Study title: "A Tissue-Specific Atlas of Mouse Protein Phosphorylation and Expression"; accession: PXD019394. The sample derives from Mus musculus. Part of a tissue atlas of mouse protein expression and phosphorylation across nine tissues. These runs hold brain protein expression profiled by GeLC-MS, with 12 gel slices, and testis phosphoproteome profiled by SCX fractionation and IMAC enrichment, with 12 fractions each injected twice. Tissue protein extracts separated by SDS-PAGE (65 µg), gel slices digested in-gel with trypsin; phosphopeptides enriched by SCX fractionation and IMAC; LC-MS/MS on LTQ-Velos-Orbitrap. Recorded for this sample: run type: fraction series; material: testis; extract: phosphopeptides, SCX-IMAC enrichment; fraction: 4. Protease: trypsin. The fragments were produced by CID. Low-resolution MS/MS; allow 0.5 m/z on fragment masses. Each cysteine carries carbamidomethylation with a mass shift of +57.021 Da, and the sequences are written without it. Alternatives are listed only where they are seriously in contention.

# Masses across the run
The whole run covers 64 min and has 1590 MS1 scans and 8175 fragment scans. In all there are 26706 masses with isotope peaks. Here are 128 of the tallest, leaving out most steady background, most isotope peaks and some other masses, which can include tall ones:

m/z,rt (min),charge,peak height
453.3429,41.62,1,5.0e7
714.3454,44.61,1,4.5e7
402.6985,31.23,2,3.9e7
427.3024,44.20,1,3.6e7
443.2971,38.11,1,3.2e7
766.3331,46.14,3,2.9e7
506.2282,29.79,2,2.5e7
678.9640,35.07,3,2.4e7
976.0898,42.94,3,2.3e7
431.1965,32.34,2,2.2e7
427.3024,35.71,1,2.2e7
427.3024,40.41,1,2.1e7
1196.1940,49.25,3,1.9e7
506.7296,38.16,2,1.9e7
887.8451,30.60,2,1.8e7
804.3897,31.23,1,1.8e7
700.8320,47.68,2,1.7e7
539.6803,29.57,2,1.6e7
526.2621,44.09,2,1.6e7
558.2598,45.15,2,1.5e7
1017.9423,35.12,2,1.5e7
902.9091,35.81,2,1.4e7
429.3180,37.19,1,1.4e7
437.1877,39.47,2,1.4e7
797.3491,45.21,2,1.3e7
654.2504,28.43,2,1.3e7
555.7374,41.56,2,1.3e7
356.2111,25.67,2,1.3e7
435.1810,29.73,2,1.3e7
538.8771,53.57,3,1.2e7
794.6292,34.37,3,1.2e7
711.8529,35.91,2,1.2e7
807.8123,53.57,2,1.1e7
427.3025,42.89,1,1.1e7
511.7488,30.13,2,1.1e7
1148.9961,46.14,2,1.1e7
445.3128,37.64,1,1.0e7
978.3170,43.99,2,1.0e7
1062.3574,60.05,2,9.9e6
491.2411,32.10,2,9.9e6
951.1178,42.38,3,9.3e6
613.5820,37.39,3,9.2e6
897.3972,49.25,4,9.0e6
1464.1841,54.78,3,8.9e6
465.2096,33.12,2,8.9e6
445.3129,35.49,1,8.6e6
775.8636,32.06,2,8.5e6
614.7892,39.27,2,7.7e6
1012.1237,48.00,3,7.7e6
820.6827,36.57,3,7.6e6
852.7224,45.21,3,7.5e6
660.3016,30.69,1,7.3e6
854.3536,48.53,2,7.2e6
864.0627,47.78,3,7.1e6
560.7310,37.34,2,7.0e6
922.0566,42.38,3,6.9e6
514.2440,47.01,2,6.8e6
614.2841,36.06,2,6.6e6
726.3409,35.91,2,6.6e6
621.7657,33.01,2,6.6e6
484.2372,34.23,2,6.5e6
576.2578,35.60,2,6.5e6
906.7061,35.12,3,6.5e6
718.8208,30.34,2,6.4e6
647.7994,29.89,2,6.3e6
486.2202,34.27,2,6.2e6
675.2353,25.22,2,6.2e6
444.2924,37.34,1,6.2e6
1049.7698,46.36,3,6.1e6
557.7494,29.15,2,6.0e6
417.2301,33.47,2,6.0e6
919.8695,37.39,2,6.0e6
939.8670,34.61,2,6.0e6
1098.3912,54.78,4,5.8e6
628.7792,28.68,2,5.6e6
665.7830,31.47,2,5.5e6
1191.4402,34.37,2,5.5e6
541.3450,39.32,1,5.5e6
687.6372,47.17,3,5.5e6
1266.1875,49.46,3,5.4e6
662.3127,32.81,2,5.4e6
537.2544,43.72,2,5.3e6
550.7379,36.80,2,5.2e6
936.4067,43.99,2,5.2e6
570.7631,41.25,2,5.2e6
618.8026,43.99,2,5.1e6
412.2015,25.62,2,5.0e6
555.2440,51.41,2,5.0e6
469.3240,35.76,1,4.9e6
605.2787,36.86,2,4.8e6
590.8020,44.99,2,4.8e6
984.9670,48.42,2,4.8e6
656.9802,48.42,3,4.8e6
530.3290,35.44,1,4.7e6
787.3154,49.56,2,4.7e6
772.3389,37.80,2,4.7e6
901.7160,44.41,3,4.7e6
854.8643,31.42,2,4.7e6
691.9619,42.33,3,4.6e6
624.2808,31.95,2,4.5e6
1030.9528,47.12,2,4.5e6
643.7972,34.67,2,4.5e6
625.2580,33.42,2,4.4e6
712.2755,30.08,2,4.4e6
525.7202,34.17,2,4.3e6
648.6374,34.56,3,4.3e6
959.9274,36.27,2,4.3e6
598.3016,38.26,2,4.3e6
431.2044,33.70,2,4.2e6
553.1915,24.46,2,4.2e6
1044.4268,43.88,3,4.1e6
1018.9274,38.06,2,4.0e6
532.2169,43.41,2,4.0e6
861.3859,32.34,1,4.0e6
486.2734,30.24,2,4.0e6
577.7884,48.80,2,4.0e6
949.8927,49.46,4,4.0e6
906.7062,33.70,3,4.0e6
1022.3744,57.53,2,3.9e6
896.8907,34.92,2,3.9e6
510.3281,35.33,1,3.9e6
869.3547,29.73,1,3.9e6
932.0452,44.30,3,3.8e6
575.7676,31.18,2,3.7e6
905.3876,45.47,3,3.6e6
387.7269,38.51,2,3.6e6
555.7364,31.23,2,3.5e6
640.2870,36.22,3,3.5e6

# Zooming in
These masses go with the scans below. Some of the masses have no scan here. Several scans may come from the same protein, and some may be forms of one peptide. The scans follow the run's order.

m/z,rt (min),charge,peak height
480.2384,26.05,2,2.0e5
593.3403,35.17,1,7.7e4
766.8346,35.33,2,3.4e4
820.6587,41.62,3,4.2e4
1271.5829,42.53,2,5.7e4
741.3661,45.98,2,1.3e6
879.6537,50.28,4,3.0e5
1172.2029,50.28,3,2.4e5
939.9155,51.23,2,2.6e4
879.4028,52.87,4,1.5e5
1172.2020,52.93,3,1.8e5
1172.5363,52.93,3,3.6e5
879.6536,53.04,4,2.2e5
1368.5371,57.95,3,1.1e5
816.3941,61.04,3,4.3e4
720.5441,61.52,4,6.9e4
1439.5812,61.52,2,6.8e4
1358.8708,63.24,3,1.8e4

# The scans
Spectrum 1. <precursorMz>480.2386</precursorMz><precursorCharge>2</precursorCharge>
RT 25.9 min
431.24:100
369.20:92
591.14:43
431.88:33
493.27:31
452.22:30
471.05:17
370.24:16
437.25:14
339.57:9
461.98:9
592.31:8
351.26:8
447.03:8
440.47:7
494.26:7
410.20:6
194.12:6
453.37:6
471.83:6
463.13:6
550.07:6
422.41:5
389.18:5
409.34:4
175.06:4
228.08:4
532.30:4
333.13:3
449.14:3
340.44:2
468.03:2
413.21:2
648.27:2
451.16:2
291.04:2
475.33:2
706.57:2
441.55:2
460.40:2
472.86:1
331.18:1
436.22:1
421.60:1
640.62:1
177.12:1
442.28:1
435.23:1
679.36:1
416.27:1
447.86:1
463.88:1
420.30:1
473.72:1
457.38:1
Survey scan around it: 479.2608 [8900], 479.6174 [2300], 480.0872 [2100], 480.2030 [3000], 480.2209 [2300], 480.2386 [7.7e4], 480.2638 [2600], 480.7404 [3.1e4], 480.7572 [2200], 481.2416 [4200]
Assigned peaks: 175.06 y1, 339.57 y5++, 351.26 y3-H2O, 369.20 y3, 370.24 y3 M+1, 389.18 y6++, 410.20 b4, 431.24 p-H3PO4++, 452.22 y4-H3PO4, 453.37 y4-H3PO4 M+1, 471.05 p-H2O++, 493.27 b5-H3PO4, 494.26 b5-H3PO4 M+1, 532.30 y4-H2O, 550.07 y4, 591.14 b5, 592.31 b5 M+1, 679.36 y6-H3PO4
Peptide call: [-17.0265]-QAVKT[+79.9663]PPR
Posterior probability: 0.98
Source protein: Bromodomain-containing protein 8 (Brd8, Q8R3B7)

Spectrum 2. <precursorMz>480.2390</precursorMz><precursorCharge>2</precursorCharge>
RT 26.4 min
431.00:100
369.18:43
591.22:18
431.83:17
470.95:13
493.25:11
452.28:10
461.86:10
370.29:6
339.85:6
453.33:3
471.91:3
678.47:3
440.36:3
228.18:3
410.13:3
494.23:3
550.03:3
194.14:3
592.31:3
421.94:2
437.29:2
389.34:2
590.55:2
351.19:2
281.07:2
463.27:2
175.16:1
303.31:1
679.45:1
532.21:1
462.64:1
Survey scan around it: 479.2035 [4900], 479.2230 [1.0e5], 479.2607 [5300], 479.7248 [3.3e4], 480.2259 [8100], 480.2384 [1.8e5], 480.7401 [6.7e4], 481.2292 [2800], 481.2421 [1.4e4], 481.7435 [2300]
The same precursor as scan 1. The peaks in common include scan 1's b4, b5, y3, y4, y5++ and y6++.
Assigned peaks: 339.85 y5++, 369.18 y3, 370.29 y3 M+1, 389.34 y6++, 410.13 b4, 431.00 p-H3PO4++, 452.28 y4-H3PO4, 453.33 y4-H3PO4 M+1, 470.95 p-H2O++, 493.25 b5-H3PO4, 494.23 b5-H3PO4 M+1, 550.03 y4, 591.22 b5, 592.31 b5 M+1, 678.47 y5, 679.45 y6-H3PO4
Peptide call: [-17.0265]-QAVKT[+79.9663]PPR
Posterior probability: 0.99
Source protein: Bromodomain-containing protein 8 (Brd8, Q8R3B7)

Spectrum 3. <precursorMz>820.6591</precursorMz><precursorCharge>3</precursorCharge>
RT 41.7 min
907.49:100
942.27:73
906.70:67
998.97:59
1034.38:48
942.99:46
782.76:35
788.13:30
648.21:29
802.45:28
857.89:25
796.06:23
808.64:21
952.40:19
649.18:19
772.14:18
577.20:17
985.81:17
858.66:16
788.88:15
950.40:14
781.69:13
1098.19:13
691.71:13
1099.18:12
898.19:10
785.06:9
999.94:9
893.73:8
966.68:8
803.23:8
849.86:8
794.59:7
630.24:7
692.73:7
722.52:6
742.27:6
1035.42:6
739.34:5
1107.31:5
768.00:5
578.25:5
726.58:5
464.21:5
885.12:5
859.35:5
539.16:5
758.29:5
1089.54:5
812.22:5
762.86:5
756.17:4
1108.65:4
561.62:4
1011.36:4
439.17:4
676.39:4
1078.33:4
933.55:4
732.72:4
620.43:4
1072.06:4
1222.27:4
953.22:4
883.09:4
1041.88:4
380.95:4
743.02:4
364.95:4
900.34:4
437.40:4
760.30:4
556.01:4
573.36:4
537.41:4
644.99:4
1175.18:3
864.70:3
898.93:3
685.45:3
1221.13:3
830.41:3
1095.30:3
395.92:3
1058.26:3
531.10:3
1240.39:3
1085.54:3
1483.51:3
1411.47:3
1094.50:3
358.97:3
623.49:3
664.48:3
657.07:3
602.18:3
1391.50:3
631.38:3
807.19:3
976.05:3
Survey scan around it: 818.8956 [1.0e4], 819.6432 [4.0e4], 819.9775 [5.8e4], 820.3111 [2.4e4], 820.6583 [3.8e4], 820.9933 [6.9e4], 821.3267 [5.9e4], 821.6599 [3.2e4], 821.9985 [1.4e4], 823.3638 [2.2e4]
Assigned peaks: 464.21 b5, 577.20 b6, 578.25 b6 M+1, 630.24 b7-H2O, 631.38 b7-H2O M+1, 648.21 b7, 691.71 b14-H3PO4++, 782.76 y20+++, 788.13 p-H3PO4+++, 802.45 b9, 893.73 y16-H3PO4++, 906.70 y15++ or b17++, 942.27 y16++, 985.81 y18-H3PO4++, 998.97 y17++, 1034.38 y18++, 1041.88 b19++
Peptide call: GGDYALAPGSQS[+79.9663]S[+79.9663]EMSLRDCKA
Posterior probability: 0.25
Alternative assignments: GGDYALAPGS[+79.9663]QS[+79.9663]SEMSLRDCKA, 0.20; GGDYALAPGS[+79.9663]QSS[+79.9663]EMSLRDCKA, 0.20; GGDYALAPGSQS[+79.9663]SEMS[+79.9663]LRDCKA, 0.15; none of these, 0.20
Localization is not certain.
Source protein: H-2 class I histocompatibility antigen, D-B alpha chain (H2-D1, P01899) (or a close relative)

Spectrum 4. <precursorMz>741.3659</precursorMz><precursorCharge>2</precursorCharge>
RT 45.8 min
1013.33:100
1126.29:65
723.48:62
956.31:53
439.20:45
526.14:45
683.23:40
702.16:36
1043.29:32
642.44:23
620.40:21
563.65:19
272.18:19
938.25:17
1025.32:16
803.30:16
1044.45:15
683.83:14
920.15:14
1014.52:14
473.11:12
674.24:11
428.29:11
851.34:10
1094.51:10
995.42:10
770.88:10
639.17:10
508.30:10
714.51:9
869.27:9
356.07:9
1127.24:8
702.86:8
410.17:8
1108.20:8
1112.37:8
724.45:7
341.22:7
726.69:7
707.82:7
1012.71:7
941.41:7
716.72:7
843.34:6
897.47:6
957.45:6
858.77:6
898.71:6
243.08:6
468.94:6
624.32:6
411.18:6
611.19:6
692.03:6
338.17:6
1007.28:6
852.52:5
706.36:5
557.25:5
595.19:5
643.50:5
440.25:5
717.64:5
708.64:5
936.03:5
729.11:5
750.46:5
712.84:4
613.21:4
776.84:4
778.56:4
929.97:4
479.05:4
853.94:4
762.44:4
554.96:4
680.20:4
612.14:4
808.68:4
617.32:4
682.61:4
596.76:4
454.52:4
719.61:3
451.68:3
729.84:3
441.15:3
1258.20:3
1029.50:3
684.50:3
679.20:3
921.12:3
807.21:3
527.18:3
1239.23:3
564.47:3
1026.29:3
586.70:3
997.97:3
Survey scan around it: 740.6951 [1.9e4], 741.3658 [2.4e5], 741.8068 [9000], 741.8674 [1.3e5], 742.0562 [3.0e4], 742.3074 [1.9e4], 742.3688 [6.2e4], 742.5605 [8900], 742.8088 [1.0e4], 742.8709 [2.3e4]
Assigned peaks: 243.08 b2, 272.18 y2, 338.17 b3-H2O, 341.22 y3-H3PO4, 356.07 b3, 428.29 y4-H3PO4, 439.20 y3, 440.25 y3 M+1, 508.30 b5-H2O, 526.14 y4 or b5, 563.65 y10++, 595.19 b6-H2O, 613.21 b6, 620.40 y11++, 639.17 y5, 642.44 y6-H3PO4, 643.50 y6-H3PO4 M+1, 843.34 b8, 851.34 y7-H2O, 852.52 y7-H2O M+1, 869.27 y7, 938.25 y8-H2O or b9-H2O, 956.31 y8, 957.45 y8 M+1, 995.42 y9-H2O, 1013.33 y9, 1014.52 y9 M+1, 1025.32 b10-H2O, 1026.29 b10-H2O M+1, 1043.29 b10, 1044.45 b10 M+1, 1112.37 b11-H3PO4, 1126.29 y10, 1127.24 y10 M+1
Peptide call: ELILGSETLSS[+79.9663]PR
Posterior probability: 0.99
Source protein: Adrenocortical dysplasia protein (Acd, Q5EE38)

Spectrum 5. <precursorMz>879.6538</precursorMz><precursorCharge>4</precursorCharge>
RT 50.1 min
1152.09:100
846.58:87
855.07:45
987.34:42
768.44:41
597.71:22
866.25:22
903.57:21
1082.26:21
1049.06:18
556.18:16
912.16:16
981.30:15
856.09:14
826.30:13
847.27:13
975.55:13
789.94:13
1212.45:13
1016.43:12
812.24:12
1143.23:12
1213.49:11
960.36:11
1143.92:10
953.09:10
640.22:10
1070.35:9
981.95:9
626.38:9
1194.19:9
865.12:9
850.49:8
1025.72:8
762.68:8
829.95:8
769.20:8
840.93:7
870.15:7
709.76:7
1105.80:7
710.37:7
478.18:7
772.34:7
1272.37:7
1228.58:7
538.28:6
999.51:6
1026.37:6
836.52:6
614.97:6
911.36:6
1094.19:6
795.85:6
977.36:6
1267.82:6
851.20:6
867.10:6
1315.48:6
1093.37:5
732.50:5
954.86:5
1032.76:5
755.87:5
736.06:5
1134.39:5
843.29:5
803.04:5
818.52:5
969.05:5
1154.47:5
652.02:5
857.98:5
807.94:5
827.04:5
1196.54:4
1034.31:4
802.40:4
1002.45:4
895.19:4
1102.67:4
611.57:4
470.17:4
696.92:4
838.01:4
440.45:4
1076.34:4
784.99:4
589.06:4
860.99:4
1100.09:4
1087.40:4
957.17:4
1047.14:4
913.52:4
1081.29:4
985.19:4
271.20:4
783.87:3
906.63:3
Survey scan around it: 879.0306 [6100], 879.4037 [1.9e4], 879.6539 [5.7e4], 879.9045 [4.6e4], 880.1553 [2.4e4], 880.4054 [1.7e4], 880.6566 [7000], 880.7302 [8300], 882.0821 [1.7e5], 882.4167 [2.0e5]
Assigned peaks: 271.20 b3, 538.28 b6-H2O, 556.18 b6, 626.38 y11++, 768.44 y20+++, 789.94 y13++ or b16-H2O++, 846.58 b17-H2O++, 855.07 p-H3PO4++++, 912.16 b18++, 960.36 y16++ or b19-H2O++, 987.34 y26+++, 1016.43 y17++ or y27+++, 1049.06 b20++, 1082.26 y29+++, 1152.09 y20++, 1154.47 y10, 1212.45 b12, 1213.49 b12 M+1
Peptide call: AQAPTSPPCNSTPSSLLLNCS[+79.9663]PSLS[+79.9663]PLHPAPR at M+1
Posterior probability: 0.90
Alternative assignments: AQAPTSPPCNSTPSSLLLNCS[+79.9663]PS[+79.9663]LSPLHPAPR at M+1, 0.05
Localization is not certain.
Source protein: Adrenocortical dysplasia protein (Acd, Q5EE38)

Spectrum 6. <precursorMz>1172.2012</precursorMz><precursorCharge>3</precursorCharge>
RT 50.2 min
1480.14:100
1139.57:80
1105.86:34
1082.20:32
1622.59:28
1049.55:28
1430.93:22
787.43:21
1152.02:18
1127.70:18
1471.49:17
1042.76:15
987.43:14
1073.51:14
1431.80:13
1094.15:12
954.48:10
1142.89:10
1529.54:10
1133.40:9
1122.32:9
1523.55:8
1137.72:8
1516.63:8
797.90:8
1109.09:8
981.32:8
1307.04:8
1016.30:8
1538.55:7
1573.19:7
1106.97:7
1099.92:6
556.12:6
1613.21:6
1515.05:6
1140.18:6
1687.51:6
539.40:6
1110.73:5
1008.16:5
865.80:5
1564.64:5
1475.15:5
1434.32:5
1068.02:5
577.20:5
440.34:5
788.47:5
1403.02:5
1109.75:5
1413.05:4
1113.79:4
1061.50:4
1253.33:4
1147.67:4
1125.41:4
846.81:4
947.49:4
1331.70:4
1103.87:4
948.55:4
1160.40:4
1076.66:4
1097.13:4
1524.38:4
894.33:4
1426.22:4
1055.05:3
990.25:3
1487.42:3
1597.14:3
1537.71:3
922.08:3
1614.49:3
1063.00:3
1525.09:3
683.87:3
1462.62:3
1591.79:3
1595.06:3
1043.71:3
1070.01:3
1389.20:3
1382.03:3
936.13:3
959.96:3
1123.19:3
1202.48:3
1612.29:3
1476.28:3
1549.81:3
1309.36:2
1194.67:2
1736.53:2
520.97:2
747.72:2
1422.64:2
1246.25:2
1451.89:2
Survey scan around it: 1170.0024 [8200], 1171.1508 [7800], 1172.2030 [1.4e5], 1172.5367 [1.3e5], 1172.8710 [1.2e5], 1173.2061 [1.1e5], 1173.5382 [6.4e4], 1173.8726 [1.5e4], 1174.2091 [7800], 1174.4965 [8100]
Assigned peaks: 440.34 y4, 787.43 y7, 788.47 y7 M+1, 797.90 y14-H3PO4++, 954.48 y8, 987.43 y26+++, 1073.51 y30-H3PO4+++, 1082.20 y29+++, 1105.86 y30+++, 1139.57 p-H3PO4+++, 1152.02 y20++, 1246.25 y22++, 1471.49 y26-H2O++ or y26-NH3++, 1480.14 y26++, 1523.55 y27++, 1529.54 b28-H2O++ or b28-NH3++, 1537.71 b29-H3PO4++, 1573.19 b30-H3PO4++, 1622.59 b30++ or y29++
Peptide call: AQAPTSPPCNSTPSSLLLNCS[+79.9663]PSLS[+79.9663]PLHPAPR
Posterior probability: 0.70
Alternative assignments: AQAPTSPPCNSTPSSLLLNCSPS[+79.9663]LS[+79.9663]PLHPAPR, 0.25
Localization is not certain.
Source protein: Adrenocortical dysplasia protein (Acd, Q5EE38)

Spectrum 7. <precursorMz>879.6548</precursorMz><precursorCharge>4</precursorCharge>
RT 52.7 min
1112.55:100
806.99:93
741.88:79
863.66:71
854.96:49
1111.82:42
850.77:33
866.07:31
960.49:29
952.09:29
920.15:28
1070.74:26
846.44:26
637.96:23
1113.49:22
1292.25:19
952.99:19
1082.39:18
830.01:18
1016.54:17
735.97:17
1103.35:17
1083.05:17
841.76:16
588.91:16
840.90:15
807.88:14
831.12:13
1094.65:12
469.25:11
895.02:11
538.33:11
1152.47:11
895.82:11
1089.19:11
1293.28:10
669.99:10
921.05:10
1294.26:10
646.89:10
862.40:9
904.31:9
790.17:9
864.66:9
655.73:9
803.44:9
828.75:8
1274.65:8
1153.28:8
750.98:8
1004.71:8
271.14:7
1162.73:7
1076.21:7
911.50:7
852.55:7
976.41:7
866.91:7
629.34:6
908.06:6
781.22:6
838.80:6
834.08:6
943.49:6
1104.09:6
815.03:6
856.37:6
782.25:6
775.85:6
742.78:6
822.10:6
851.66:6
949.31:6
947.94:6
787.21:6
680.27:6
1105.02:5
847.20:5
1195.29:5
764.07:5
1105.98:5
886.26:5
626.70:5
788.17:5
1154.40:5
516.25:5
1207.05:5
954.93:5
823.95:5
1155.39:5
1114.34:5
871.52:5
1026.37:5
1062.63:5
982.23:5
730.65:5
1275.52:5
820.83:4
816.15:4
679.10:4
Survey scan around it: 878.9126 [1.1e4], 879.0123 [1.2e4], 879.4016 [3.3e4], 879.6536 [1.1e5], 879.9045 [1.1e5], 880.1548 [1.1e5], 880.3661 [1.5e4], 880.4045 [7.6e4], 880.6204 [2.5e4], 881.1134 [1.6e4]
Assigned peaks: 271.14 b3, 469.25 b5, 538.33 b6-H3PO4, 669.99 y12++, 741.88 y20+++, 790.17 b16-H3PO4++, 806.99 y14++, 830.01 b16-H2O++, 846.44 b17-H3PO4++, 854.96 p-H3PO4++++, 856.37 y8-H3PO4, 863.66 y15++, 920.15 y16++, 952.09 b18++, 1082.39 y29+++, 1089.19 b20++, 1112.55 y20++, 1162.73 y21++
Peptide call: AQAPTS[+79.9663]PPCNSTPSSLLLNCSPSLS[+79.9663]PLHPAPR at M+1
Posterior probability: 0.60
Alternative assignments: AQAPTS[+79.9663]PPCNSTPSSLLLNCS[+79.9663]PSLSPLHPAPR at M+1, 0.20; AQAPTS[+79.9663]PPCNSTPSSLLLNCSPS[+79.9663]LSPLHPAPR at M+1, 0.10
Localization is not certain.
Source protein: Adrenocortical dysplasia protein (Acd, Q5EE38)

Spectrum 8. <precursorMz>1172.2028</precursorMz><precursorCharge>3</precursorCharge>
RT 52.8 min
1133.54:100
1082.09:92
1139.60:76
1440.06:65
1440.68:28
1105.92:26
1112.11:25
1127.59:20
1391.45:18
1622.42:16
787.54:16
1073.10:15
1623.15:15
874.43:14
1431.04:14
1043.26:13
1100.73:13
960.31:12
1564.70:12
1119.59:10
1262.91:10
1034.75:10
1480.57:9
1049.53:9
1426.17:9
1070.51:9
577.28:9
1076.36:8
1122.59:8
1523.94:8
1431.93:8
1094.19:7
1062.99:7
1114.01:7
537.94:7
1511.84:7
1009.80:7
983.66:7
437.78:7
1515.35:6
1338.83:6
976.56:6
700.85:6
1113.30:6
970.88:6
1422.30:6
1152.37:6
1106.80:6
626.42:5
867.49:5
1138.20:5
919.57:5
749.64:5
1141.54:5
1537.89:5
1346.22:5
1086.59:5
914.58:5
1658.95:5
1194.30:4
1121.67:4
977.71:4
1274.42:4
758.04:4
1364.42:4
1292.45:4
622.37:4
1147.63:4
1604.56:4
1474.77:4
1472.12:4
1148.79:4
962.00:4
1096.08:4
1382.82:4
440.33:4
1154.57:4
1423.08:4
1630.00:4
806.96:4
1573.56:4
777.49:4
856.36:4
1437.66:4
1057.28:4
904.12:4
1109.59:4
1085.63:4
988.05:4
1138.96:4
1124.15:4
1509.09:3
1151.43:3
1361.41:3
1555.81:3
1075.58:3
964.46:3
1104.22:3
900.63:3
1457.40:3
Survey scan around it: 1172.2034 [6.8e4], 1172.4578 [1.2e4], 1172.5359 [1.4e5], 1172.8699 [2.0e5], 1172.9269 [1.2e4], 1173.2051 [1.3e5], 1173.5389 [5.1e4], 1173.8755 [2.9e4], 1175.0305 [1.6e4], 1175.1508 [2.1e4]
Assigned peaks: 440.33 y4, 577.28 y5, 787.54 y7, 874.43 y8, 960.31 b19-H3PO4++, 976.56 y17++, 1076.36 a10 or y29-H2O+++, 1082.09 y29+++ or b30+++, 1105.92 y30+++, 1112.11 y20++, 1139.60 p-H3PO4+++, 1262.91 y23++, 1292.45 b12, 1391.45 y26-H3PO4++ or y25++, 1440.06 y26++, 1474.77 y27-H3PO4++, 1480.57 y13-H2O, 1537.89 b29-H3PO4++, 1622.42 b30++, 1623.15 y29++
Peptide call: AQAPTS[+79.9663]PPCNSTPSSLLLNCS[+79.9663]PSLSPLHPAPR
Posterior probability: 0.55
Alternative assignments: AQAPTS[+79.9663]PPCNSTPSSLLLNCSPS[+79.9663]LSPLHPAPR, 0.25; AQAPTS[+79.9663]PPCNSTPSSLLLNCSPSLS[+79.9663]PLHPAPR, 0.10
Localization is not certain.
Source protein: Adrenocortical dysplasia protein (Acd, Q5EE38)

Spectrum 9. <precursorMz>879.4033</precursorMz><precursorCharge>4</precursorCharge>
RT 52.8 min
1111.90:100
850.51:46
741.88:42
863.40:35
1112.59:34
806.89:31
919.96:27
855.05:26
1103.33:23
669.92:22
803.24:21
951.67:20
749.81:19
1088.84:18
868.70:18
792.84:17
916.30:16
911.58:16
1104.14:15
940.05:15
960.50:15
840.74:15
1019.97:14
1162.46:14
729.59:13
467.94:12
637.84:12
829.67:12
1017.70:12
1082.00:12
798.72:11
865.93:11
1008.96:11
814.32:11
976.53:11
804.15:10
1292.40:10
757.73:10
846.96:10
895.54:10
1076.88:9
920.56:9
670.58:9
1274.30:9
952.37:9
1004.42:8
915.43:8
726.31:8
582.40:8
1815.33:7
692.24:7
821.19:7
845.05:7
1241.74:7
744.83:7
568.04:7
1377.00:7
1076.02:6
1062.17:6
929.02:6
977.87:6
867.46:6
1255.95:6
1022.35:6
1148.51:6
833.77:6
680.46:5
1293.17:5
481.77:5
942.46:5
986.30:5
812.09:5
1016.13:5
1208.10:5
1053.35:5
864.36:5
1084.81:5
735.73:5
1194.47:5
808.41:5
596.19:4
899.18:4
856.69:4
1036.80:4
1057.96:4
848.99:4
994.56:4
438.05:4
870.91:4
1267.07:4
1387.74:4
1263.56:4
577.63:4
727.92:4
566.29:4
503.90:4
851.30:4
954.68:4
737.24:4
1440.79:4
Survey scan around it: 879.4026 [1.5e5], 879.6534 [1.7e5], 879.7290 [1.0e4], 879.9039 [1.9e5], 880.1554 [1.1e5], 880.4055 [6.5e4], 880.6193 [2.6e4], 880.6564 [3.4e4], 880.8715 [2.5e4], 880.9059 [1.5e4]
Assigned peaks: 669.92 y12++, 741.88 y20+++, 749.81 y13++, 806.89 y14++, 855.05 p-H3PO4++++, 863.40 y15++ or y24-H3PO4+++, 870.91 y16-H3PO4++, 895.54 b17++, 919.96 y16++, 952.37 b18++, 976.53 y17++, 1008.96 b19++, 1019.97 y18++, 1088.84 b20++, 1111.90 y20++, 1162.46 y21++, 1194.47 b12-H3PO4, 1292.40 b12
Peptide call: AQAPTS[+79.9663]PPCNSTPSSLLLNCSPSLS[+79.9663]PLHPAPR
Posterior probability: 0.45
Alternative assignments: AQAPTS[+79.9663]PPCNSTPSSLLLNCS[+79.9663]PSLSPLHPAPR, 0.30; AQAPTS[+79.9663]PPCNSTPSSLLLNCSPS[+79.9663]LSPLHPAPR, 0.10; AQAPT[+79.9663]SPPCNSTPSSLLLNCSPSLS[+79.9663]PLHPAPR, 0.05
Localization is not certain.
Source protein: Adrenocortical dysplasia protein (Acd, Q5EE38)

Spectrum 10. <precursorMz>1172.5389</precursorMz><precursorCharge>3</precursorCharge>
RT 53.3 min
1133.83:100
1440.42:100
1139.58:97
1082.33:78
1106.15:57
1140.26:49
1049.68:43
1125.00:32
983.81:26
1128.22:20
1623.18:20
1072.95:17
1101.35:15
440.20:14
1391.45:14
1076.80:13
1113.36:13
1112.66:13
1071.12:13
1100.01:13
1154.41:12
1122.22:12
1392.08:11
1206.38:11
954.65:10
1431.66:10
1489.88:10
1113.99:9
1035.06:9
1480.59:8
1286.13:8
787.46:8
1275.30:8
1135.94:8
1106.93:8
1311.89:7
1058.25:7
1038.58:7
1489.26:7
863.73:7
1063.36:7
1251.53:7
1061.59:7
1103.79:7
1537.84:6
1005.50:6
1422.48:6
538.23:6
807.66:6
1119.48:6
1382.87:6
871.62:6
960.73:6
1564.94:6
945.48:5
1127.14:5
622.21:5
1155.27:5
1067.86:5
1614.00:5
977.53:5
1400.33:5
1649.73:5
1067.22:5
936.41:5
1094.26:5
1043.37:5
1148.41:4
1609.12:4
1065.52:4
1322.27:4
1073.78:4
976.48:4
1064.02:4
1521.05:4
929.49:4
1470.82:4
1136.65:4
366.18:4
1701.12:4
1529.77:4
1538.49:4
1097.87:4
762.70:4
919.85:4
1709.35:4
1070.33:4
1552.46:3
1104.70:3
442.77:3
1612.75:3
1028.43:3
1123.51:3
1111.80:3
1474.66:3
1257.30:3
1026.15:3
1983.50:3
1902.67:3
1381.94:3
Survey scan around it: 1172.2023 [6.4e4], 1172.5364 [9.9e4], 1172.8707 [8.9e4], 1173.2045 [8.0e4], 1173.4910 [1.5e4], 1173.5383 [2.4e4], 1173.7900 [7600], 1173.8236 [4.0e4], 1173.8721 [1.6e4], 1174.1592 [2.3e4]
Assigned peaks: 440.20 y4, 538.23 b6-H3PO4, 787.46 y7, 919.85 y16++, 936.41 y8-H2O, 954.65 y8 or y26-H2O+++, 976.48 y17++, 983.81 y27-H3PO4+++, 1049.68 y29-H3PO4+++ or y28+++, 1082.33 y29+++, 1100.01 y30-H2O+++, 1106.15 y30+++, 1113.36 y21-H3PO4++, 1139.58 p-H3PO4+++, 1154.41 y10, 1155.27 y10 M+1, 1206.38 y22++, 1251.53 y11, 1392.08 y25++, 1431.66 y26-NH3++ or y26-H2O++, 1440.42 y26++, 1474.66 y27-H3PO4++, 1480.59 y13-H2O, 1489.26 b28-H3PO4++, 1537.84 b29-H3PO4++, 1609.12 y30-H3PO4++, 1612.75 y14, 1623.18 y29++
Peptide call: AQAPTS[+79.9663]PPCNSTPSSLLLNCSPSLS[+79.9663]PLHPAPR at M+1
Posterior probability: 0.80
Alternative assignments: none of these, 0.20
Source protein: Adrenocortical dysplasia protein (Acd, Q5EE38), if the peptide is right

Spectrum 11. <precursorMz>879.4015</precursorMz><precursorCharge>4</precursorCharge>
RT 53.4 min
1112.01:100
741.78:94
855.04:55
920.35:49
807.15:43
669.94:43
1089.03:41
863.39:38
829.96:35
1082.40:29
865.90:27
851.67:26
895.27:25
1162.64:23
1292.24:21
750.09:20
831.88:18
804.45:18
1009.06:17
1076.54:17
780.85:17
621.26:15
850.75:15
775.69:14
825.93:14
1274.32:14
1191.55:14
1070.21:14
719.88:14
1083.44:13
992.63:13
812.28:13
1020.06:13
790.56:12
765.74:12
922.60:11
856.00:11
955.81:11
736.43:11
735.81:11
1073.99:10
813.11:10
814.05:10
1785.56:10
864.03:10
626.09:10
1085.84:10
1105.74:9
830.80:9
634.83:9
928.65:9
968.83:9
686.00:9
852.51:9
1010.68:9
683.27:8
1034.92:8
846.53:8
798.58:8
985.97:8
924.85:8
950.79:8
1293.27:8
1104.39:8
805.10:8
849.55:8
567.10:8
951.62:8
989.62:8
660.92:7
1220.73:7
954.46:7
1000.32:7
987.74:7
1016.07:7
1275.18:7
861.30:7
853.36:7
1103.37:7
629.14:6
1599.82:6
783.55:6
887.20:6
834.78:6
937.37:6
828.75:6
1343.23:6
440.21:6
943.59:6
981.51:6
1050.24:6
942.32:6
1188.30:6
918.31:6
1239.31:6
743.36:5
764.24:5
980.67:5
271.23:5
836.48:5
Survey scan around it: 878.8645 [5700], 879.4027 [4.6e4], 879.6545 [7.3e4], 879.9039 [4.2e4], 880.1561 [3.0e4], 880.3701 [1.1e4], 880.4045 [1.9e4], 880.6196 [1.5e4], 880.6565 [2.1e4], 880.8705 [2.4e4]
Assigned peaks: 271.23 b3, 440.21 y4, 669.94 y12++, 741.78 y20+++, 750.09 y13++, 775.69 y21+++, 807.15 y14++, 812.28 b8-H2O, 829.96 b16-H2O++, 846.53 b17-H3PO4++, 855.04 p-H3PO4++++, 863.39 y15++ or y24-H3PO4+++, 895.27 b17++, 920.35 y16++, 937.37 y8-NH3, 954.46 y8, 1009.06 b19++, 1020.06 y18++, 1082.40 y29+++, 1089.03 b20++, 1104.39 b10, 1112.01 y20++, 1162.64 y21++, 1191.55 b11
Peptide call: AQAPTS[+79.9663]PPCNSTPSSLLLNCSPSLS[+79.9663]PLHPAPR
Posterior probability: 0.80
Alternative assignments: AQAPT[+79.9663]SPPCNSTPSSLLLNCSPSLS[+79.9663]PLHPAPR, 0.10; AQAPTS[+79.9663]PPCNSTPSSLLLNCSPS[+79.9663]LSPLHPAPR, 0.05
Localization is not certain.
Source protein: Adrenocortical dysplasia protein (Acd, Q5EE38)

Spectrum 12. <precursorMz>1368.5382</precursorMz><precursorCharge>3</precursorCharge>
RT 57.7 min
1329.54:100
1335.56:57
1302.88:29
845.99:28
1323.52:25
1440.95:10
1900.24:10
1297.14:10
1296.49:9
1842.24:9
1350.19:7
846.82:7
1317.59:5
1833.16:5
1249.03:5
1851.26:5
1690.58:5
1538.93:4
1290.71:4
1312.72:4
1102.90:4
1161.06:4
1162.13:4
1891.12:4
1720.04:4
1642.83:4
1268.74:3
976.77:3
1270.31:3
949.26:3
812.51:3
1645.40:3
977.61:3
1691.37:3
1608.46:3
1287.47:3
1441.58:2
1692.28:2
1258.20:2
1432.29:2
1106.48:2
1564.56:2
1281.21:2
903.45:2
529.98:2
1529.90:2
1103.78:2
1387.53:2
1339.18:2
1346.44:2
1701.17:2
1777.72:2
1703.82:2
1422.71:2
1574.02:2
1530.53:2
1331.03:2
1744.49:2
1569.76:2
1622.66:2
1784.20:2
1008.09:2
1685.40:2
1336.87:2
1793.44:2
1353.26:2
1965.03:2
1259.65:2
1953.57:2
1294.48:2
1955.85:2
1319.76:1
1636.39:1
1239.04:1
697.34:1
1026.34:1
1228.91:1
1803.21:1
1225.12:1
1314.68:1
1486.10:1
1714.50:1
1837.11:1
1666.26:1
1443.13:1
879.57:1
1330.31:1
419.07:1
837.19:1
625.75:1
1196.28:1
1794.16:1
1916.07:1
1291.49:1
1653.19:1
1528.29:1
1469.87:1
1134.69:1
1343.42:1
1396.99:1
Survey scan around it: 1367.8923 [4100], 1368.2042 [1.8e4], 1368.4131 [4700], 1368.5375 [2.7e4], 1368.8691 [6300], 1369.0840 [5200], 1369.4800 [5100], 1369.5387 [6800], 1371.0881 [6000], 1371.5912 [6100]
Assigned peaks: none made
Peptide call: unidentified

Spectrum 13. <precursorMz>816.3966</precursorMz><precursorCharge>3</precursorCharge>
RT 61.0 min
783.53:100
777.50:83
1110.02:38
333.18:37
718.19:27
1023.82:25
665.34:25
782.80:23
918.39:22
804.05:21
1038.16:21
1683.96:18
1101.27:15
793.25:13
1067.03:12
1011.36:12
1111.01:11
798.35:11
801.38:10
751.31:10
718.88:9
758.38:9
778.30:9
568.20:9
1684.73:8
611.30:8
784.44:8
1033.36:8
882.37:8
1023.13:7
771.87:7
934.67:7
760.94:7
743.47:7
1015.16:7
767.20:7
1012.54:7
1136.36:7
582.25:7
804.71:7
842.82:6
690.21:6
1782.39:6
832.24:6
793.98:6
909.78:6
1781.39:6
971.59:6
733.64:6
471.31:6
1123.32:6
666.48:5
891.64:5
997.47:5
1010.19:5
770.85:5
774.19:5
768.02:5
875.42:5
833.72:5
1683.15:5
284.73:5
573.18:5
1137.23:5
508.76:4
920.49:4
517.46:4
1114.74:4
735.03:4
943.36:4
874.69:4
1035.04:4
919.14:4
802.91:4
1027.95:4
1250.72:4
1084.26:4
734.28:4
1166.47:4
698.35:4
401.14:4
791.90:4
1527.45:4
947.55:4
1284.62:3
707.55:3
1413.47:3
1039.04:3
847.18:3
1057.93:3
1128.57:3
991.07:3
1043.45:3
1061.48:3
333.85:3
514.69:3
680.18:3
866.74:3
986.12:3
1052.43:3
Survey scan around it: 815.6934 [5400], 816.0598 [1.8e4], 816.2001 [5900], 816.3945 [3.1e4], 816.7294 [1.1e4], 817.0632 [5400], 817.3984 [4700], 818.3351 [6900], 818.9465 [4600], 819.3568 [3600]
Assigned peaks: 333.18 y6++, 401.14 b4, 471.31 y4, 568.20 y5, 611.30 b6, 665.34 y6, 666.48 y6 M+1, 698.35 b7, 718.19 y12++, 734.28 y7-H3PO4, 782.80 y13++, 783.53 p-H3PO4+++, 793.25 b8-H2O, 832.24 y7, 882.37 b9, 918.39 y16++, 1011.36 b10, 1012.54 b10 M+1, 1023.82 y18++, 1033.36 y9, 1067.03 y19++, 1101.27 b20++, 1284.62 b12
Peptide call: LSLSPISLAESWENSS[+79.9663]PPPQAR at M+1
Posterior probability: 0.85
Alternative assignments: LSLSPISLAESWENS[+79.9663]SPPPQAR at M+1, 0.10
Localization is not certain.
Source protein: Predicted gene 7694 (Gm7694, J3QNH8)

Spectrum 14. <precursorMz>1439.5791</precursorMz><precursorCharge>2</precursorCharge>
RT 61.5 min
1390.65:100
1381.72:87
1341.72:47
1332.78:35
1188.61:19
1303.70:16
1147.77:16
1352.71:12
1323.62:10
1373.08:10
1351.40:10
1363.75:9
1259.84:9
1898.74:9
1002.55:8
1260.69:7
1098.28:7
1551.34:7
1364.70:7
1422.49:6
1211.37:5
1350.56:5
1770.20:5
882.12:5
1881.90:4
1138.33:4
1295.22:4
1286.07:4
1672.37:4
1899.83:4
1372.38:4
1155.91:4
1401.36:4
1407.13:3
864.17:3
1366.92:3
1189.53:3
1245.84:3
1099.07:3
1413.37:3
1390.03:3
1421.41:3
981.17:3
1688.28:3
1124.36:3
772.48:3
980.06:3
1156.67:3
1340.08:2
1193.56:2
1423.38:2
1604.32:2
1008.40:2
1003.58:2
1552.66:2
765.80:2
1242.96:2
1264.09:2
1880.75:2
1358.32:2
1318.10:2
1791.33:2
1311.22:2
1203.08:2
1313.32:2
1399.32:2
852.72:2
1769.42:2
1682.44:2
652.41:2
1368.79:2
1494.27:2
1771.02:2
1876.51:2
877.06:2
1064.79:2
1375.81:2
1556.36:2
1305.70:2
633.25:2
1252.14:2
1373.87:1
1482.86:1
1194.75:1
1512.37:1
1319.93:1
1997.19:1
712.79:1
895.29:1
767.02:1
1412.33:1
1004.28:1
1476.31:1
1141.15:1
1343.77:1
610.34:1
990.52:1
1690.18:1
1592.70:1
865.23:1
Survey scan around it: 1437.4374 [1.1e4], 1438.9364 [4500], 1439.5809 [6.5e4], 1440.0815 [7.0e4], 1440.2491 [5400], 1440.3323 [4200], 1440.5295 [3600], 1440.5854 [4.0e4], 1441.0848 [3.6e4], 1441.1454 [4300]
Assigned peaks: 772.48 y6, 882.12 b8-H3PO4, 980.06 b8, 1002.55 y8, 1003.58 y8 M+1, 1098.28 b10-H3PO4, 1147.77 y18++, 1155.91 y19-H3PO4++, 1188.61 y9, 1189.53 y9 M+1, 1259.84 y20-H2O++, 1303.70 y21-H3PO4++ or b22-H3PO4++, 1351.40 y10, 1352.71 y21++ or b22++, 1358.32 b12-H3PO4, 1390.65 p-H3PO4++, 1422.49 y11, 1423.38 y11 M+1, 1672.37 b14-H2O, 1880.75 y15-H2O, 1898.74 y15, 1899.83 y15 M+1
Peptide call: SSS[+79.9663]QDS[+79.9663]LDESMEAYWTELENIKR
Posterior probability: 0.70
Alternative assignments: S[+79.9663]SSQDS[+79.9663]LDESMEAYWTELENIKR, 0.15; SS[+79.9663]SQDS[+79.9663]LDESMEAYWTELENIKR, 0.10
Localization is not certain.
Source protein: Rho GTPase-activating protein 18 (Arhgap18, Q8K0Q5)

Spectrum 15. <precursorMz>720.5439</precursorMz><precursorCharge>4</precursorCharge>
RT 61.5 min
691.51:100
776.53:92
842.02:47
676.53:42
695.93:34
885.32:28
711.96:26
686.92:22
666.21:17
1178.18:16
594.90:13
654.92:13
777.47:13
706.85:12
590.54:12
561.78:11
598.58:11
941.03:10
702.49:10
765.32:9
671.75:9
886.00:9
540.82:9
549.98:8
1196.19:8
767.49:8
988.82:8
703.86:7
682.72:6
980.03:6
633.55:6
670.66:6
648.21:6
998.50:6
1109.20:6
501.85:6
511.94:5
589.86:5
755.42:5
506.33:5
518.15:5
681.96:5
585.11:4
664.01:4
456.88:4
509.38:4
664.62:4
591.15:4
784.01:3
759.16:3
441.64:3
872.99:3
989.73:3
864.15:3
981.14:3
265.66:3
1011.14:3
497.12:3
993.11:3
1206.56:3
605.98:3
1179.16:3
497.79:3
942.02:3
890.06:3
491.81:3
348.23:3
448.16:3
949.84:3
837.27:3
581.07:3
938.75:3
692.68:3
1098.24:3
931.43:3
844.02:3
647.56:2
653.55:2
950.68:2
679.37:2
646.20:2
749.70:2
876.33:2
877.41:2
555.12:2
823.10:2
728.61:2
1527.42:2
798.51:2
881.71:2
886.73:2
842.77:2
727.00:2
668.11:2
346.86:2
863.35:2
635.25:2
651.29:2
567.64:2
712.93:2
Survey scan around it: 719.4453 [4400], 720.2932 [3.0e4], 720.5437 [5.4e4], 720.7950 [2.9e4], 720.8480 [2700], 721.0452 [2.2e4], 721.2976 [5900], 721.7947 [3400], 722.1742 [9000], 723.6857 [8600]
Assigned peaks: 549.98 b10-H3PO4++, 561.78 y13+++, 585.11 b5, 594.90 y9++, 598.58 b10++, 666.21 y16-H2O+++, 676.53 y10++, 695.93 p-H3PO4++++, 711.96 y11++, 765.32 y18+++, 776.53 y12++, 842.02 y13++, 885.32 y14++, 890.06 b15-H3PO4++, 1109.20 b9, 1178.18 b10-H2O, 1179.16 b10-H2O M+1, 1196.19 b10 or y19-H2O++, 1527.42 b13
Peptide call: SSS[+79.9663]QDS[+79.9663]LDESMEAYWTELENIKR at M+1
Posterior probability: 0.30
Alternative assignments: SS[+79.9663]SQDS[+79.9663]LDESMEAYWTELENIKR at M+1, 0.25; S[+79.9663]SSQDS[+79.9663]LDESMEAYWTELENIKR at M+1, 0.20; SS[+79.9663]S[+79.9663]QDSLDESMEAYWTELENIKR at M+1, 0.10; none of these, 0.15
Localization is not certain.
Source protein: Rho GTPase-activating protein 18 (Arhgap18, Q8K0Q5)

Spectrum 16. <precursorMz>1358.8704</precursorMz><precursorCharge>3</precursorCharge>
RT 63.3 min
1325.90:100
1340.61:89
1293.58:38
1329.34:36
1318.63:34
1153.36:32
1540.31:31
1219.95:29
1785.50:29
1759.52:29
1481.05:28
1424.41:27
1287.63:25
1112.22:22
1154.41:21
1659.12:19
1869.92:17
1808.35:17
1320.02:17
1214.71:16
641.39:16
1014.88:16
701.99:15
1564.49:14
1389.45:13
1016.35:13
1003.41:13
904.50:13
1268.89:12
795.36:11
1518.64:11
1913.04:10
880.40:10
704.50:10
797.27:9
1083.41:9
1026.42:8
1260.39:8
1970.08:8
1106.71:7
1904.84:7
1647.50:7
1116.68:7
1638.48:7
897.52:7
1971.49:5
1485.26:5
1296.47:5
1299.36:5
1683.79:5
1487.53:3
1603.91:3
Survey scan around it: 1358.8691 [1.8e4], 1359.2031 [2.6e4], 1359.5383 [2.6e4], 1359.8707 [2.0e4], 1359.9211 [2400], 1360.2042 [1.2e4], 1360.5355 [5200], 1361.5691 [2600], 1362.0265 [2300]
Assigned peaks: 880.40 y7-NH3, 897.52 y7, 1003.41 y16++, 1016.35 b9-H3PO4, 1026.42 y8, 1083.41 y9, 1214.71 b21++, 1268.89 y21++, 1296.47 b11-H3PO4, 1325.90 p-H3PO4+++, 1340.61 y11, 1424.41 y24++, 1481.05 y25++, 1647.50 y13
Peptide call: S[+79.9663]KQDPYIDSLS[+79.9663]GSEDEASNPFCFWAGENTNDMFR
Posterior probability: 0.15
Alternative assignments: S[+79.9663]KQDPYIDSLSGS[+79.9663]EDEASNPFCFWAGENTNDMFR, 0.10; SKQDPYIDS[+79.9663]LS[+79.9663]GSEDEASNPFCFWAGENTNDMFR, 0.10; SKQDPYIDS[+79.9663]LSGS[+79.9663]EDEASNPFCFWAGENTNDMFR, 0.10; none of these, 0.55
Localization is not certain.
Source protein: G-protein coupled receptor-associated sorting protein 2 (Gprasp2, Q8BUY8), if the peptide is right

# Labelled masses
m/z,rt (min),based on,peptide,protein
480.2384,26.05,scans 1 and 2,[-17.0265]-QAVKT[+79.9663]PPR,Brd8
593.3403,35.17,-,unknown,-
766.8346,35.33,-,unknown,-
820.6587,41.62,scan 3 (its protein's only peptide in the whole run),GGDYALAPGSQS[+79.9663]S[+79.9663]EMSLRDCKA (site uncertain),H2-D1 (or a close relative) (rests on one peptide)
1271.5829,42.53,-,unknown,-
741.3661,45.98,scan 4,ELILGSETLSS[+79.9663]PR,Acd
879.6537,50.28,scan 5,AQAPTSPPCNSTPSSLLLNCS[+79.9663]PSLS[+79.9663]PLHPAPR at M+1 (site uncertain),Acd
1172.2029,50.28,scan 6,AQAPTSPPCNSTPSSLLLNCS[+79.9663]PSLS[+79.9663]PLHPAPR (site uncertain),Acd
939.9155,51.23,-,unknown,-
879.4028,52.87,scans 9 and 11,AQAPTS[+79.9663]PPCNSTPSSLLLNCSPSLS[+79.9663]PLHPAPR (site uncertain),Acd
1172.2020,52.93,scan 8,AQAPTS[+79.9663]PPCNSTPSSLLLNCS[+79.9663]PSLSPLHPAPR (site uncertain),Acd
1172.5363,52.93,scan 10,AQAPTS[+79.9663]PPCNSTPSSLLLNCSPSLS[+79.9663]PLHPAPR at M+1 (uncertain),"Acd, if the peptide is right"
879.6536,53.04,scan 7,AQAPTS[+79.9663]PPCNSTPSSLLLNCSPSLS[+79.9663]PLHPAPR at M+1 (site uncertain),Acd
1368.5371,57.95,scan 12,unknown,-
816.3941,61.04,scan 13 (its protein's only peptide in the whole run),LSLSPISLAESWENSS[+79.9663]PPPQAR at M+1 (site uncertain),Predicted gene 7694 (J3QNH8) (rests on one peptide)
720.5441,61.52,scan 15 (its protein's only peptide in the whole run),SSS[+79.9663]QDS[+79.9663]LDESMEAYWTELENIKR at M+1 (site uncertain),Arhgap18 (rests on one peptide)
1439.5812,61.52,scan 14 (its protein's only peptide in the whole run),SSS[+79.9663]QDS[+79.9663]LDESMEAYWTELENIKR (site uncertain),Arhgap18 (rests on one peptide)
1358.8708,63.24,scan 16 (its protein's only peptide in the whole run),S[+79.9663]KQDPYIDSLS[+79.9663]GSEDEASNPFCFWAGENTNDMFR (only a guess),"Gprasp2, if the peptide is right (rests on one peptide)"

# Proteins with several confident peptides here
- Scans 4, 5, 6, 7, 8, 9 and 11: 2 peptides of Adrenocortical dysplasia protein (Acd, Q5EE38). These scans cover residues 15-27 and 293-324 of its 416 residues. Scan 10 may belong here too.